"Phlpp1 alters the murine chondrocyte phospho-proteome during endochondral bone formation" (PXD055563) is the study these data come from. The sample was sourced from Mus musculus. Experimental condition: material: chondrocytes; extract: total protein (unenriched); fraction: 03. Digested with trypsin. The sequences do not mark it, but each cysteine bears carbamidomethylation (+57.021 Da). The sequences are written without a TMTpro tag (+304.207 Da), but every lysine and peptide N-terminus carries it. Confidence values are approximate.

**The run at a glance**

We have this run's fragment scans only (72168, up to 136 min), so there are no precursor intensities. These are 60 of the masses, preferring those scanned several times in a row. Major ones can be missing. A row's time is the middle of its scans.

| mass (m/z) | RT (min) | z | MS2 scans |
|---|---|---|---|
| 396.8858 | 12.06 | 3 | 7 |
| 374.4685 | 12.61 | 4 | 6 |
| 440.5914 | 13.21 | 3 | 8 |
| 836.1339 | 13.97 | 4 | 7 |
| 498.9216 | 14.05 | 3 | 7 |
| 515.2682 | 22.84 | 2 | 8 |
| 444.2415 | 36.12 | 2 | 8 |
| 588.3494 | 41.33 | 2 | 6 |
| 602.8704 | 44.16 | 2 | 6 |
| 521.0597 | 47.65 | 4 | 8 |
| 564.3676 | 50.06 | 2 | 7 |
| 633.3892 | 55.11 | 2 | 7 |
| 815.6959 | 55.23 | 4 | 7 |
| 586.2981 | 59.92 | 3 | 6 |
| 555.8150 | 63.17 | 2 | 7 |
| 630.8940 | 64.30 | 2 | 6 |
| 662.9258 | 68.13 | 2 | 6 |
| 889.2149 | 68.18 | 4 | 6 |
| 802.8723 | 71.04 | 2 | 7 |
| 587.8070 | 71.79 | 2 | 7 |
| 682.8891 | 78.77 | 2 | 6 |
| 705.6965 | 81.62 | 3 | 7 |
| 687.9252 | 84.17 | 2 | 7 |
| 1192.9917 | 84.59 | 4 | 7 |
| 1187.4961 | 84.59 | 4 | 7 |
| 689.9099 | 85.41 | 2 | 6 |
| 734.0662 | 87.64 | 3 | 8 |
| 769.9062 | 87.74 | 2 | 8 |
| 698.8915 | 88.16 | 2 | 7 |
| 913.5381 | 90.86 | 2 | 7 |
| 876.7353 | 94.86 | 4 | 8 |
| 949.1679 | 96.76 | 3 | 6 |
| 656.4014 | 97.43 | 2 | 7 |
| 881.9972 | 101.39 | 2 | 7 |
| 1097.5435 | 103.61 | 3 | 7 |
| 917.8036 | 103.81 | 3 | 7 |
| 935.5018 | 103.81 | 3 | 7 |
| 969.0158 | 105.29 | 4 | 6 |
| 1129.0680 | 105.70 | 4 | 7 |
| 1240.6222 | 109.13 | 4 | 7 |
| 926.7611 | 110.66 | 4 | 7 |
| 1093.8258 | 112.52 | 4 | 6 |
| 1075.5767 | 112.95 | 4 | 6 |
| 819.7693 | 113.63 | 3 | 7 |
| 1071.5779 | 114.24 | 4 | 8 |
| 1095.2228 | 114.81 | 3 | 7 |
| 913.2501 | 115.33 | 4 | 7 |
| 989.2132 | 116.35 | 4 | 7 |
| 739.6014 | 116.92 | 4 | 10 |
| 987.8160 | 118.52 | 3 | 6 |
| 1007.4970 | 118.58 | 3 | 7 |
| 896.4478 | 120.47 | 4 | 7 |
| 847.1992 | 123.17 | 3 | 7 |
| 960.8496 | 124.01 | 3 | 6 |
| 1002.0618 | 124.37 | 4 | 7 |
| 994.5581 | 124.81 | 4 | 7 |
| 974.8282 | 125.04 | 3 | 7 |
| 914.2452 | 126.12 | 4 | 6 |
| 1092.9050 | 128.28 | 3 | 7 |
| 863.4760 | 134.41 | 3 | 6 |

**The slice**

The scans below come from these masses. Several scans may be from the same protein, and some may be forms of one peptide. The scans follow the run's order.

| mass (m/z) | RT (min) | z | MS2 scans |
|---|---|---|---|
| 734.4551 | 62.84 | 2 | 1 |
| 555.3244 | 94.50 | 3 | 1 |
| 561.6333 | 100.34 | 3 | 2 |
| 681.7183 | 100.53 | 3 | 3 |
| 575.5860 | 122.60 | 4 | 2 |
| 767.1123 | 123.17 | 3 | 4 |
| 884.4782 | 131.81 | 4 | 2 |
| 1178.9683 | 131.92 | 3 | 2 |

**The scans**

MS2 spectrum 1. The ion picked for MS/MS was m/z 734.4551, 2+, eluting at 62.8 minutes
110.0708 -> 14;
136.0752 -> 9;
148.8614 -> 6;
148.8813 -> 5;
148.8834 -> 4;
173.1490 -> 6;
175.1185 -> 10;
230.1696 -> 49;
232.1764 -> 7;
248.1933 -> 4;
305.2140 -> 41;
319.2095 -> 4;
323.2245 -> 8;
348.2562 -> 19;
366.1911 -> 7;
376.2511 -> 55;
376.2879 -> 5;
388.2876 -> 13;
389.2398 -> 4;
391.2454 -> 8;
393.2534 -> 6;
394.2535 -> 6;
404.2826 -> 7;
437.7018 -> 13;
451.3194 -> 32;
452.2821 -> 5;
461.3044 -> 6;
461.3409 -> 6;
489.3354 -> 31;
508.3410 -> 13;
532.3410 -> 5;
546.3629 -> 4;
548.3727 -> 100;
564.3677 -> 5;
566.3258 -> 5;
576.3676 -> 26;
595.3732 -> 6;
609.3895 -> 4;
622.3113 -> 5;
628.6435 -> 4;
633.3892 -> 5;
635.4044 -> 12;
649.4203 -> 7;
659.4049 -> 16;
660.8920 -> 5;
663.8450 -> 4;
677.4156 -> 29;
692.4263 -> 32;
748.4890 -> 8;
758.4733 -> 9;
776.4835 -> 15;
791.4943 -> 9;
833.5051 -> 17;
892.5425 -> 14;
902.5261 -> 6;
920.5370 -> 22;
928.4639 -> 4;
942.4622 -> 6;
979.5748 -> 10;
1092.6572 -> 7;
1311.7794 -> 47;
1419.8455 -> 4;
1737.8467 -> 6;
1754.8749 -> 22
Peak annotations: y1+ 451.3194; y2+ 548.3727; y3+ 635.4044; y4+ 692.4263; y5+ 791.4943; y6+ 892.5425; y7+ 979.5748; y8+ 1092.6572; b1+ 376.2511; b2+ 489.3354; b3+ 576.3676; b4+ 677.4156; b5+ 776.4835; b6+ 833.5051; b7+ 920.5370; b4-H2O+ 659.4049; b5-H2O+ 758.4733; b7-H2O+ 902.5261; a1+ 348.2562; a2+ 461.3409; a4+ 649.4203; a5+ 748.4890; tag ion 305.2140
Likeliest peptide: ALSTVGSPK [firm]

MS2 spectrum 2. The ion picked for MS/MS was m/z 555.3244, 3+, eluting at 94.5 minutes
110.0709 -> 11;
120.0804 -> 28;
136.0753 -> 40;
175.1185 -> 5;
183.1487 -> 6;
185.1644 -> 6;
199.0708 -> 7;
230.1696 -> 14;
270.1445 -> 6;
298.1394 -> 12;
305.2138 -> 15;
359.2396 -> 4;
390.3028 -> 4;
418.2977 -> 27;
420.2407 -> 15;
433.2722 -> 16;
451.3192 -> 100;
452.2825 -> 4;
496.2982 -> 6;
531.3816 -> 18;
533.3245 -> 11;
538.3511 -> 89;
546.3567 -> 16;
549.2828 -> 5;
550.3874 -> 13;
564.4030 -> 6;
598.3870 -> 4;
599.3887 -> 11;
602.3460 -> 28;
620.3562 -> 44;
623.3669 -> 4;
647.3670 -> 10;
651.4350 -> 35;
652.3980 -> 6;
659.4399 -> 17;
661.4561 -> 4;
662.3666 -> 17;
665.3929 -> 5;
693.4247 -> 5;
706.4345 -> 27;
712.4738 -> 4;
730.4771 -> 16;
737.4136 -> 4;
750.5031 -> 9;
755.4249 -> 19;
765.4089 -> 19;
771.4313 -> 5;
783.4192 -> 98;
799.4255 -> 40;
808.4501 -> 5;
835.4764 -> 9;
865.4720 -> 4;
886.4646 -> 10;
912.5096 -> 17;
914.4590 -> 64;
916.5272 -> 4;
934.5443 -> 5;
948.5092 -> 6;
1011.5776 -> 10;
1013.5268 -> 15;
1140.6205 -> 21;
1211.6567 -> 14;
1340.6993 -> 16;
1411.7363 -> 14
Peak annotations: y1+ 451.3192; y2+ 538.3511; y3+ 651.4350; y4+ 750.5031; b1+ 420.2407; b2+ 533.3245; b3+ 620.3562; b4+ 783.4192; b5+ 914.4590; b6+ 1013.5268; b3-H2O+ 602.3460; b4-H2O+ 765.4089; a4+ 755.4249; a5+ 886.4646; imm. Y 136.0753; tag ion 305.2138
Likeliest peptide: DLSYMVISK [firm]
Probable co-eluting peptide: LLQAVEPIHLAR [z=3] - y1+ 175.1185; y3+ 359.2396; y4+ 496.2982; b2+ 531.3816; b3+ 659.4399; y6+ 706.4345; b4+ 730.4771; y7+ 835.4764; y8+ 934.5443

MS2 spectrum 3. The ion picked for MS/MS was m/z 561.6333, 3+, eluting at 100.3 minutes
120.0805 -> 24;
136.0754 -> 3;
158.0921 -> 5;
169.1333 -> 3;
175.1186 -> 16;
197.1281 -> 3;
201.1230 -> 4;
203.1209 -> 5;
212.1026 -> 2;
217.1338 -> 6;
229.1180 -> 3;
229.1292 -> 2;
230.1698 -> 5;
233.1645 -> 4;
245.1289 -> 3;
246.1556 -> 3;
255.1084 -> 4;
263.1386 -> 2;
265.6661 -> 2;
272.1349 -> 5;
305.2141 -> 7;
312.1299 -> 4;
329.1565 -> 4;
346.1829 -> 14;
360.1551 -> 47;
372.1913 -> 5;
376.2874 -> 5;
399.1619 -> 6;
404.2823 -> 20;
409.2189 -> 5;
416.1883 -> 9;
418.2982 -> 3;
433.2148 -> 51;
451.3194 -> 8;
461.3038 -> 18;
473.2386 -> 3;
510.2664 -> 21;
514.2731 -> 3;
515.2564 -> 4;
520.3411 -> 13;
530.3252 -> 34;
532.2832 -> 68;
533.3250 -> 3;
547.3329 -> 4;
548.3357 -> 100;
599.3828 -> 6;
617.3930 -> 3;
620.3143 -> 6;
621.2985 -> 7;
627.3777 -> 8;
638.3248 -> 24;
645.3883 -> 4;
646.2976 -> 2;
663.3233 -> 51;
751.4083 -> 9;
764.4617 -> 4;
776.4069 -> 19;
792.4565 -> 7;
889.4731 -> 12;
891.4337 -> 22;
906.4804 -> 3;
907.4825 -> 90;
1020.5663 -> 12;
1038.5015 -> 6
Peak annotations: y1+ 175.1186; y3+ 346.1829; y4+ 433.2148; y5+ 532.2832; y6+ 663.3233; y7+ 776.4069; y8+ 891.4337; y9+ 1038.5015; b1+ 404.2823; b2+ 461.3038; b3+ 548.3357; b4+ 645.3883; b5+ 792.4565; b6+ 907.4825; b7+ 1020.5663; y1-NH3+ 158.0921; y2-NH3+ 272.1349; y3-NH3+ 329.1565; y4-NH3+ 416.1883; y5-H2O+ 514.2731; y5-NH3+ 515.2564; y6-NH3+ 646.2976; b3-H2O+ 530.3252; b4-H2O+ 627.3777; b6-H2O+ 889.4731; a1+ 376.2874; a3+ 520.3411; a4+ 617.3930; a5+ 764.4617; internal DL-CO 201.1230; internal PF-CO 217.1338; internal DL 229.1180; internal PF 245.1289; internal PFD 360.1551; internal PFDL 473.2386; imm. F 120.0805; tag ion 305.2141
Likeliest peptide: VGSPFDLMVSGNR [firm]

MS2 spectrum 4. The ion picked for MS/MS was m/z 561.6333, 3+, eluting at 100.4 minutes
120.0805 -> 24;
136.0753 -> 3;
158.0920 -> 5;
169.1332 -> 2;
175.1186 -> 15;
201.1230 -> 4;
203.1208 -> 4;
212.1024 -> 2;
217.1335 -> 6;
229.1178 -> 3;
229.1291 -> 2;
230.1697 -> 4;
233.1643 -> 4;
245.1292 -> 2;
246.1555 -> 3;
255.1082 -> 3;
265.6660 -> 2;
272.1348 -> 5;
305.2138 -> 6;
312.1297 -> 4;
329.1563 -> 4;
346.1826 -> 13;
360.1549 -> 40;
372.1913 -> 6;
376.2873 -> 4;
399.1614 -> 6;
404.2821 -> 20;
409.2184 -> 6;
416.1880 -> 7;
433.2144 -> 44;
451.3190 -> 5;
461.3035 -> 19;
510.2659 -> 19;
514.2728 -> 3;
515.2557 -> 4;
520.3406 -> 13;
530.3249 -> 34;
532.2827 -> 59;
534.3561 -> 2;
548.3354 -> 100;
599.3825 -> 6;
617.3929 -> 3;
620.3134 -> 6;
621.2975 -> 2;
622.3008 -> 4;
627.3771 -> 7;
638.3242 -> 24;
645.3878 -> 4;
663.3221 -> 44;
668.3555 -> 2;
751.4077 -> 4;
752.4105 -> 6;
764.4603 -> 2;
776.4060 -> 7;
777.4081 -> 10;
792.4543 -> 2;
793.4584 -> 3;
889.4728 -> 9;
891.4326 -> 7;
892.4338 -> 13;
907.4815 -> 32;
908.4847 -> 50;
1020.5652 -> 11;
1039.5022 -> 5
The same precursor as scan 3 and at about the same time. The peaks in common include that scan's b7+, y1+, y3+, y4+, y5+, y6+, y7+ and y8+.
Peak annotations: y1+ 175.1186; y3+ 346.1826; y4+ 433.2144; y5+ 532.2827; y6+ 663.3221; y7+ 776.4060; y8+ 891.4326; b1+ 404.2821; b2+ 461.3035; b3+ 548.3354; b4+ 645.3878; b5+ 792.4543; b6+ 907.4815; b7+ 1020.5652; y1-NH3+ 158.0920; y2-NH3+ 272.1348; y3-NH3+ 329.1563; y4-NH3+ 416.1880; y5-H2O+ 514.2728; y5-NH3+ 515.2557; b3-H2O+ 530.3249; b4-H2O+ 627.3771; b6-H2O+ 889.4728; a1+ 376.2873; a3+ 520.3406; a4+ 617.3929; a5+ 764.4603; internal DL-CO 201.1230; internal PF-CO 217.1335; internal DL 229.1178; internal PF 245.1292; internal PFD 360.1549; imm. F 120.0805; tag ion 305.2138
Likeliest peptide: VGSPFDLMVSGNR [firm]

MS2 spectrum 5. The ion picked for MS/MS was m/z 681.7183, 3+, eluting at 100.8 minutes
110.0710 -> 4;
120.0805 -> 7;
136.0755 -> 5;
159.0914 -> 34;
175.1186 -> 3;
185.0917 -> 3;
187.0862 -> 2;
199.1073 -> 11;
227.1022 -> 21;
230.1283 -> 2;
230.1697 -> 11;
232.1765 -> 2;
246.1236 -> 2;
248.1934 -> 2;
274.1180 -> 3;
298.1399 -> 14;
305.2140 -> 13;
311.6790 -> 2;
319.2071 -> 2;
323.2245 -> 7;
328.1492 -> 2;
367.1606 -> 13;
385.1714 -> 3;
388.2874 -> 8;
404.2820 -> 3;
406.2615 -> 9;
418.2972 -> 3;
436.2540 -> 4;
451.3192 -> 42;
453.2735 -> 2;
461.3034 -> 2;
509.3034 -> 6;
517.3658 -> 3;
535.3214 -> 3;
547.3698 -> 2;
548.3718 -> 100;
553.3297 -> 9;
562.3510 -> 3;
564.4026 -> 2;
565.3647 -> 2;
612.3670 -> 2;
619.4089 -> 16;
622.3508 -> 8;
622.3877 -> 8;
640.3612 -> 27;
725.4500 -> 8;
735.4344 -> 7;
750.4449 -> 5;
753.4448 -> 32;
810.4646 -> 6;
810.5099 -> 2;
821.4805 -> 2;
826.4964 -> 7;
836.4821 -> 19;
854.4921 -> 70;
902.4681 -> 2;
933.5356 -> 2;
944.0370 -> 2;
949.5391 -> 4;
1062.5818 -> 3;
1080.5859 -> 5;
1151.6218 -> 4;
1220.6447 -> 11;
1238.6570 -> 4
Peak annotations: y1+ 451.3192; y2+ 548.3718; y3+ 619.4089; b1+ 406.2615; b2+ 553.3297; b3+ 640.3612; b4+ 753.4448; b5+ 854.4921; b7+ 1080.5859; b8+ 1151.6218; b9+ 1238.6570; b2-H2O+ 535.3214; b3-H2O+ 622.3508; b4-H2O+ 735.4344; b5-H2O+ 836.4821; b6-H2O+ 933.5356; b7-H2O+ 1062.5818; b9-H2O+ 1220.6447; a3+ 612.3670; a4+ 725.4500; a5+ 826.4964; internal TP 199.1073; internal PE 227.1022; internal SW-CO 246.1236; internal SW 274.1180; internal PEA 298.1399; internal TPE 328.1492; internal PEAS 385.1714; imm. F 120.0805; imm. W 159.0914; tag ion 305.2140
Likeliest peptide: TFSLTPEASWAPK [firm]

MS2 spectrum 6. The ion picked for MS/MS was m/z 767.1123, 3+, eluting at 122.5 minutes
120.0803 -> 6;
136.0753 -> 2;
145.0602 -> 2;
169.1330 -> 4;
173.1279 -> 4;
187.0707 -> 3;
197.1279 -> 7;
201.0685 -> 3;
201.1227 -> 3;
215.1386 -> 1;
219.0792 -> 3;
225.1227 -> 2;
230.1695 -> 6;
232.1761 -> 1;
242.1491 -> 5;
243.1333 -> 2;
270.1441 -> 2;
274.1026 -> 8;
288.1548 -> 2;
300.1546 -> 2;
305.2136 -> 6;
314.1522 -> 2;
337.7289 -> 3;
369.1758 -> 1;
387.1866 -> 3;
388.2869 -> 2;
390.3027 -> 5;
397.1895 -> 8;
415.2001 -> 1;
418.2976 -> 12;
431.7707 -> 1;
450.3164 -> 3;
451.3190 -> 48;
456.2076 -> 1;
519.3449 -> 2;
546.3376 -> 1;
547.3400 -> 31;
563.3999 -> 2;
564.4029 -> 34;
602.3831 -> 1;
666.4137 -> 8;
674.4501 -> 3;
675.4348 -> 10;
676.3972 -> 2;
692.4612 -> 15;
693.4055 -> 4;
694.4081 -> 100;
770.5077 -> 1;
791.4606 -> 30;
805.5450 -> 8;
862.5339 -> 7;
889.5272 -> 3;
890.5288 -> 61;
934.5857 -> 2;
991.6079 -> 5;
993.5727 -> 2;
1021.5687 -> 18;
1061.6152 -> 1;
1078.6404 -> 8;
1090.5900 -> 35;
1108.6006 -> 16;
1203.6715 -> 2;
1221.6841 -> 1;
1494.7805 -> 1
Peak annotations: y1+ 451.3190; y2+ 564.4029; y3+ 692.4612; y4+ 805.5450; y5+ 934.5857; y6+ 991.6079; y7+ 1078.6404; b1+ 418.2976; b2+ 547.3400; b3+ 694.4081; b4+ 791.4606; b5+ 890.5288; b6+ 1021.5687; b7+ 1108.6006; b8+ 1221.6841; b11+ 1494.7805; y3-H2O+ 674.4501; y3-NH3+ 675.4348; y7-NH3+ 1061.6152; b3-H2O+ 676.3972; b7-H2O+ 1090.5900; b8-H2O+ 1203.6715; a1+ 390.3027; a2+ 519.3449; a3+ 666.4137; a5+ 862.5339; a6+ 993.5727; internal SG 145.0602; internal PV-CO 169.1330; internal SI-CO 173.1279; internal GE 187.0707; internal PV 197.1279; internal MS-H2O 201.0685; internal SI 201.1227; internal EL-CO 215.1386; internal MS 219.0792; internal EL-H2O 225.1227; internal LQ 242.1491; internal EL 243.1333; internal SIS-H2O 270.1441; internal SGE 274.1026; internal SIS 288.1548; internal GEL 300.1546; internal ISGE 387.1866; internal PVMS 415.2001; imm. F 120.0803; tag ion 305.2136
Likeliest peptide: IEFPVMSISGELQLK [firm]

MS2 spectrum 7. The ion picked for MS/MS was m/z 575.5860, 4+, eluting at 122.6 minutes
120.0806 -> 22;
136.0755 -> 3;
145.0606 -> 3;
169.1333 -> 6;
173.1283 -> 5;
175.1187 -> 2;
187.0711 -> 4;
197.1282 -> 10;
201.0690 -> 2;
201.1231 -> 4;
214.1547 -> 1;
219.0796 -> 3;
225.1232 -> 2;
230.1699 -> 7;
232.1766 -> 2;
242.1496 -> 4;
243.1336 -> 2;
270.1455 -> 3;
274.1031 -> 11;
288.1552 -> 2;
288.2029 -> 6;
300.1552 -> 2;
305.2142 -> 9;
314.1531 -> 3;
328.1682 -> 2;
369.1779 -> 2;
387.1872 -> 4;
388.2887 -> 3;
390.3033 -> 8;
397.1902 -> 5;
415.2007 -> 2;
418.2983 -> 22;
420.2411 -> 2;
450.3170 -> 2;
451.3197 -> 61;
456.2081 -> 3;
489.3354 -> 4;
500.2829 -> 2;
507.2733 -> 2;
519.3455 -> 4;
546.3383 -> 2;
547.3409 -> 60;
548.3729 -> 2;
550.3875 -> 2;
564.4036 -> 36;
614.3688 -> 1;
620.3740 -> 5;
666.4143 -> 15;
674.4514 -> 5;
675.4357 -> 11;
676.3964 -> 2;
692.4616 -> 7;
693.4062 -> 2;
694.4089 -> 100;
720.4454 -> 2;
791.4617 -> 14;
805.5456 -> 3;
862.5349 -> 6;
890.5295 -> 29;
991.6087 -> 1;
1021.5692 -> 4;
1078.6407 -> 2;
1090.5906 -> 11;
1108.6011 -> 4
Same neutral mass as scan 6, in a different charge state and at about the same time. Shared peaks include that scan's b6+, b7+, y1+, y2+, y3+, y4+, y6+ and y7+.
Peak annotations: y1+ 451.3197; y2+ 564.4036; y3+ 692.4616; y4+ 805.5456; y6+ 991.6087; y7+ 1078.6407; b1+ 418.2983; b2+ 547.3409; b3+ 694.4089; b4+ 791.4617; b5+ 890.5295; b6+ 1021.5692; b7+ 1108.6011; y3-H2O+ 674.4514; y3-NH3+ 675.4357; b3-H2O+ 676.3964; b7-H2O+ 1090.5906; a1+ 390.3033; a2+ 519.3455; a3+ 666.4143; a5+ 862.5349; internal SG 145.0606; internal PV-CO 169.1333; internal SI-CO 173.1283; internal GE 187.0711; internal PV 197.1282; internal MS-H2O 201.0690; internal SI 201.1231; internal LQ-CO 214.1547; internal MS 219.0796; internal EL-H2O 225.1232; internal LQ 242.1496; internal EL 243.1336; internal SIS-H2O 270.1455; internal SGE 274.1031; internal SIS 288.1552; internal GEL 300.1552; internal PVM 328.1682; internal ISGE 387.1872; internal PVMS 415.2007; imm. F 120.0806; tag ion 305.2142
Likeliest peptide: IEFPVMSISGELQLK [firm]

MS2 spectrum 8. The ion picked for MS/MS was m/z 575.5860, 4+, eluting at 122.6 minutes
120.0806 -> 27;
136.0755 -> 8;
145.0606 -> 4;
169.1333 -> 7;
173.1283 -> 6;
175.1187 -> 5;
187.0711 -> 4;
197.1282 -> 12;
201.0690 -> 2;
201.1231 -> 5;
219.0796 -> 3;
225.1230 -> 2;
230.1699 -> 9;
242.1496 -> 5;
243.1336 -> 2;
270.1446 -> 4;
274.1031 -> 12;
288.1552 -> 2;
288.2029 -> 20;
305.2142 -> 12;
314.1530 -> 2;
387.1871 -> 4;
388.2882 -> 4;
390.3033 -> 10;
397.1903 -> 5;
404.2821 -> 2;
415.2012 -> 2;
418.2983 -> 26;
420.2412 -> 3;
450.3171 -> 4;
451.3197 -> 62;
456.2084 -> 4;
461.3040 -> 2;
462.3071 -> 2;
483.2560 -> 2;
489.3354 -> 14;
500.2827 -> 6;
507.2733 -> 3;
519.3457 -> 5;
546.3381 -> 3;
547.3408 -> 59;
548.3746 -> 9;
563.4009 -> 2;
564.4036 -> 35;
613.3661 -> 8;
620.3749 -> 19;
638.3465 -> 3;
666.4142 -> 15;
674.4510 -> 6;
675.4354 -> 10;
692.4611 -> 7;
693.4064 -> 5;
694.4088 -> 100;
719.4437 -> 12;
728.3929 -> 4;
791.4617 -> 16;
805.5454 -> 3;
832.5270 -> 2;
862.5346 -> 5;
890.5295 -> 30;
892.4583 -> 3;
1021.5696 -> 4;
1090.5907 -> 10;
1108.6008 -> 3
The same precursor as scan 7 and at about the same time. Recurring here: that scan's b4+, b5+, b6+, b7+, y1+, y2+, y3+ and y4+.
Peak annotations: y1+ 451.3197; y2+ 564.4036; y3+ 692.4611; y4+ 805.5454; b1+ 418.2983; b2+ 547.3408; b3+ 694.4088; b4+ 791.4617; b5+ 890.5295; b6+ 1021.5696; b7+ 1108.6008; y3-H2O+ 674.4510; y3-NH3+ 675.4354; b7-H2O+ 1090.5907; a1+ 390.3033; a2+ 519.3457; a3+ 666.4142; a5+ 862.5346; internal SG 145.0606; internal PV-CO 169.1333; internal SI-CO 173.1283; internal GE 187.0711; internal PV 197.1282; internal MS-H2O 201.0690; internal SI 201.1231; internal MS 219.0796; internal EL-H2O 225.1230; internal LQ 242.1496; internal EL 243.1336; internal SIS-H2O 270.1446; internal SGE 274.1031; internal SIS 288.1552; internal ISGE 387.1871; internal PVMS 415.2012; imm. F 120.0806; tag ion 305.2142
Likeliest peptide: IEFPVMSISGELQLK [firm]

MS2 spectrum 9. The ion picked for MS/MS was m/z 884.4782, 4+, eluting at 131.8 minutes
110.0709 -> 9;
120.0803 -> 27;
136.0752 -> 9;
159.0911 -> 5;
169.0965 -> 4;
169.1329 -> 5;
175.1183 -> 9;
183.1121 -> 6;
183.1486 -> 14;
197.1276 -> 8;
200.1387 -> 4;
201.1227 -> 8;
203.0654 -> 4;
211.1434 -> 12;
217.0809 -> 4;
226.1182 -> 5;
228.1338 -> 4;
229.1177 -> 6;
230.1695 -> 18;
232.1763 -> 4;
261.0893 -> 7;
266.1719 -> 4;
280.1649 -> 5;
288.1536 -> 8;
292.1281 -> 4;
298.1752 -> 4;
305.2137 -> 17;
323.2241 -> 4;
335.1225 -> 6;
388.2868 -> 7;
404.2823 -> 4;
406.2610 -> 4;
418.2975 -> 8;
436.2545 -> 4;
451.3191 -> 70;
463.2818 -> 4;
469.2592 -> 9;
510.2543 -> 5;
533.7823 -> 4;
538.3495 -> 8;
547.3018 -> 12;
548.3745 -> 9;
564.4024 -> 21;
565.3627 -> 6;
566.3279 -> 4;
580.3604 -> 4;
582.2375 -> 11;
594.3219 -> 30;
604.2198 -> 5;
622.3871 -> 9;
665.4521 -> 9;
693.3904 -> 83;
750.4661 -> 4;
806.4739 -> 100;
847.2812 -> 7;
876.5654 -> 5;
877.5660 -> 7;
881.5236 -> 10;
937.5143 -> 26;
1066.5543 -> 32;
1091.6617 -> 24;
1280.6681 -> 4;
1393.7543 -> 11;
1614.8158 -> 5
Peak annotations: y1+ 451.3191; y2+ 564.4024; y3+ 665.4521; y5+ 881.5236; y7+ 1091.6617; b1+ 406.2610; b2+ 463.2818; b3+ 594.3219; b4+ 693.3904; b5+ 806.4739; b6+ 937.5143; b7+ 1066.5543; a3+ 566.3279; internal LS-H2O 183.1121; internal IP-CO 183.1486; internal NL-CO 200.1387; internal LS 201.1227; internal SD 203.0654; internal IP 211.1434; internal SE 217.0809; internal NL 228.1338; internal EV 229.1177; internal ME 261.0893; internal SIP-H2O 280.1649; internal SGF 292.1281; internal SIP 298.1752; imm. F 120.0803; tag ion 305.2137
Likeliest peptide: TGMVLMEVNLLSGFSASSDSIPLSETLK [good]

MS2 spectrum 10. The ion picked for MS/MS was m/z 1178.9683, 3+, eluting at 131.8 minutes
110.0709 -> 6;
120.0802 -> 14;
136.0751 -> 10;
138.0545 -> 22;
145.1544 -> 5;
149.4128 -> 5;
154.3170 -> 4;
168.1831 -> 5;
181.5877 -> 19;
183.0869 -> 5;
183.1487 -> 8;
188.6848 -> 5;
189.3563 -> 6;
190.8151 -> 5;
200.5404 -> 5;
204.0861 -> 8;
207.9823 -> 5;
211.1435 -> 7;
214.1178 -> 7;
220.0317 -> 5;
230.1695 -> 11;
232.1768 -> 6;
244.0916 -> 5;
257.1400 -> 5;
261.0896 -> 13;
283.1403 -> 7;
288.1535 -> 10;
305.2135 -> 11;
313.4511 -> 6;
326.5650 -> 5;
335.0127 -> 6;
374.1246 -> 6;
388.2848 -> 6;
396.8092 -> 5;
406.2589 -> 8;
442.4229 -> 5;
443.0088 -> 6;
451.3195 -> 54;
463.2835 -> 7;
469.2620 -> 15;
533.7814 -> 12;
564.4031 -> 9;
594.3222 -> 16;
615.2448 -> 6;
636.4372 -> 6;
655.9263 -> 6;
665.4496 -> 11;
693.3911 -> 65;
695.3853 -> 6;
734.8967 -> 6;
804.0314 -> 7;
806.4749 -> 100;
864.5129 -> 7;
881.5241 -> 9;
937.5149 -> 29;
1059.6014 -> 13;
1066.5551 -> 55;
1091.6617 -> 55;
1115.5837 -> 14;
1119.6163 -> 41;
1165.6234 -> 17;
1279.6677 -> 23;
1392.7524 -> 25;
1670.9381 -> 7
Same neutral mass as scan 9, at another charge and at about the same time. The peaks in common include that scan's b5+, b6+, b7+, y1+, y2+, y3+, y5+ and y7+.
Peak annotations: y1+ 451.3195; y2+ 564.4031; y3+ 665.4496; y5+ 881.5241; y7+ 1091.6617; b1+ 406.2589; b2+ 463.2835; b3+ 594.3222; b4+ 693.3911; b5+ 806.4749; b6+ 937.5149; b7+ 1066.5551; b8+ 1165.6234; b9+ 1279.6677; b10+ 1392.7524; y10-NH3++ 695.3853; y19-H2O++ 1119.6163; internal IP-CO 183.1487; internal IP 211.1435; internal VN 214.1178; internal ME 261.0896; imm. F 120.0802; tag ion 305.2135
Likeliest peptide: TGMVLMEVNLLSGFSASSDSIPLSETLK [firm]

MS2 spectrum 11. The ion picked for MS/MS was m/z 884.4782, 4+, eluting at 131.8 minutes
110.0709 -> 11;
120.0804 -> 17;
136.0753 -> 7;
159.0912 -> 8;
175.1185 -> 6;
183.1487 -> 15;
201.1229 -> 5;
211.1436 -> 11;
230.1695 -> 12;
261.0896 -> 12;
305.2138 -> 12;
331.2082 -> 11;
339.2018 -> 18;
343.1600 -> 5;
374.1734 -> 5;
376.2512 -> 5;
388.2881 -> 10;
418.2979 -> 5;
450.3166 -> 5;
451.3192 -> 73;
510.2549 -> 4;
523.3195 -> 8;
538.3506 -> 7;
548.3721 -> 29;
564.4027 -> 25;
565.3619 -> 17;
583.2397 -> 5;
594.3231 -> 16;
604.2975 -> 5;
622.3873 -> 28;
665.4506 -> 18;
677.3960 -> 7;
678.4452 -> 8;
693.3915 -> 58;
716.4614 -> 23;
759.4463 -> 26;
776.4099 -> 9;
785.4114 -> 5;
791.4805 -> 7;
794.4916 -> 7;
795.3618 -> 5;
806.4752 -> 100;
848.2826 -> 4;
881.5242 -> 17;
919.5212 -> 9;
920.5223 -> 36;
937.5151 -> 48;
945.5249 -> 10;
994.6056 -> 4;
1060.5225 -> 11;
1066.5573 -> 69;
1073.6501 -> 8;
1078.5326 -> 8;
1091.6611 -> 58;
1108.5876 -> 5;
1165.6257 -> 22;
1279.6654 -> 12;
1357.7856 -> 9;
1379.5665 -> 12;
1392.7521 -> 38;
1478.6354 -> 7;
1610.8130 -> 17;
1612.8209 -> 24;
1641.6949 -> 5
The same precursor as scan 9 and at about the same time. Recurring here: that scan's b5+, b6+, b7+, y1+, y2+, y3+, y5+ and y7+.
Peak annotations: y1+ 451.3192; y2+ 564.4027; y3+ 665.4506; y4+ 794.4916; y5+ 881.5242; y6+ 994.6056; y7+ 1091.6611; b3+ 594.3231; b4+ 693.3915; b5+ 806.4752; b6+ 937.5151; b7+ 1066.5573; b8+ 1165.6257; b9+ 1279.6654; b10+ 1392.7521; y7-H2O+ 1073.6501; internal IP-CO 183.1487; internal LS 201.1229; internal IP 211.1436; internal ME 261.0896; internal EVN 343.1600; internal LME 374.1734; imm. F 120.0804; tag ion 305.2138
Likeliest peptide: TGMVLMEVNLLSGFSASSDSIPLSETLK [firm]

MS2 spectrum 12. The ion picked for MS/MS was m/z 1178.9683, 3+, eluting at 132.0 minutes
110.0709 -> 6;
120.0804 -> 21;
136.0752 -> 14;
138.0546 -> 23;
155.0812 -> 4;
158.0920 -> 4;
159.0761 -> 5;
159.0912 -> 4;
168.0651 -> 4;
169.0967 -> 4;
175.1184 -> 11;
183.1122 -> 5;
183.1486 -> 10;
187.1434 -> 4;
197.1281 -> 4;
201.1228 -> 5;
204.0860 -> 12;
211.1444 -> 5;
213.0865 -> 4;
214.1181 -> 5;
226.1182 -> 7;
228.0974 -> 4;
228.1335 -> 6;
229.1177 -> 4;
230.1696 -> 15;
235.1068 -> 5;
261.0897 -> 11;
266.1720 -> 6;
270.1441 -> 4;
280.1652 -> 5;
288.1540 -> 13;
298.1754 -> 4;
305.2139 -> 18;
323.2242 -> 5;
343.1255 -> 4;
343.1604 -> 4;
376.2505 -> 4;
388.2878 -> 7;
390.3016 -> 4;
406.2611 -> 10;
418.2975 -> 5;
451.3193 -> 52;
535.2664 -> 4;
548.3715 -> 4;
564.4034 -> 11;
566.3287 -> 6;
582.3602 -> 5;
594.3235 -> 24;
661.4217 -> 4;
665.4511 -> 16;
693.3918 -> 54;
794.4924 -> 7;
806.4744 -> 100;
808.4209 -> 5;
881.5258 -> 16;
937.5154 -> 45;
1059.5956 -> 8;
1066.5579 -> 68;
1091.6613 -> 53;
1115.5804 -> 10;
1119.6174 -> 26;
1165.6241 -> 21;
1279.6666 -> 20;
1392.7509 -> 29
Same precursor as scan 10 and at about the same time. Recurring here: that scan's b8+, b9+, b10+, y1+, y2+, y3+, y5+ and y7+.
Peak annotations: y1+ 451.3193; y2+ 564.4034; y3+ 665.4511; y4+ 794.4924; y5+ 881.5258; y7+ 1091.6613; b1+ 406.2611; b3+ 594.3235; b4+ 693.3918; b5+ 806.4744; b6+ 937.5154; b7+ 1066.5579; b8+ 1165.6241; b9+ 1279.6666; b10+ 1392.7509; y19-H2O++ 1119.6174; a3+ 566.3287; internal SA 159.0761; internal LS-H2O 183.1122; internal IP-CO 183.1486; internal LS 201.1228; internal IP 211.1444; internal VN 214.1181; internal NL 228.1335; internal EV 229.1177; internal FS 235.1068; internal ME 261.0897; internal SIP-H2O 280.1652; internal SIP 298.1754; internal EVN 343.1604; imm. F 120.0804; tag ion 305.2139
Likeliest peptide: TGMVLMEVNLLSGFSASSDSIPLSETLK [firm]

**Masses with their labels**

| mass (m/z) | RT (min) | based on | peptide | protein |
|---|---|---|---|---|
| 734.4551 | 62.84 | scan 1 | ALSTVGSPK | Cd109 |
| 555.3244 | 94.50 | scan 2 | DLSYMVISK | Cd109 |
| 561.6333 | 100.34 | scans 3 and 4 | VGSPFDLMVSGNR | Cd109 |
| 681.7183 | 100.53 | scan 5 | TFSLTPEASWAPK | Cd109 |
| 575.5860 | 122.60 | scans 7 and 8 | IEFPVMSISGELQLK | Cd109 |
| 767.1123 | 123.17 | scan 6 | IEFPVMSISGELQLK | Cd109 |
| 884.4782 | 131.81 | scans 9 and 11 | TGMVLMEVNLLSGFSASSDSIPLSETLK | Cd109 |
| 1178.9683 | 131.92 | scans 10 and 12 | TGMVLMEVNLLSGFSASSDSIPLSETLK | Cd109 |

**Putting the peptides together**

- Scans 1, 2, 3, 4, 5, 6, 7, 8, 9, 10, 11 and 12: 6 peptides of CD109 antigen (Cd109, Q8R422). These scans cover residues 432-446, 481-493, 497-505, 518-530, 1097-1105 and 1311-1338 of its 1442 residues.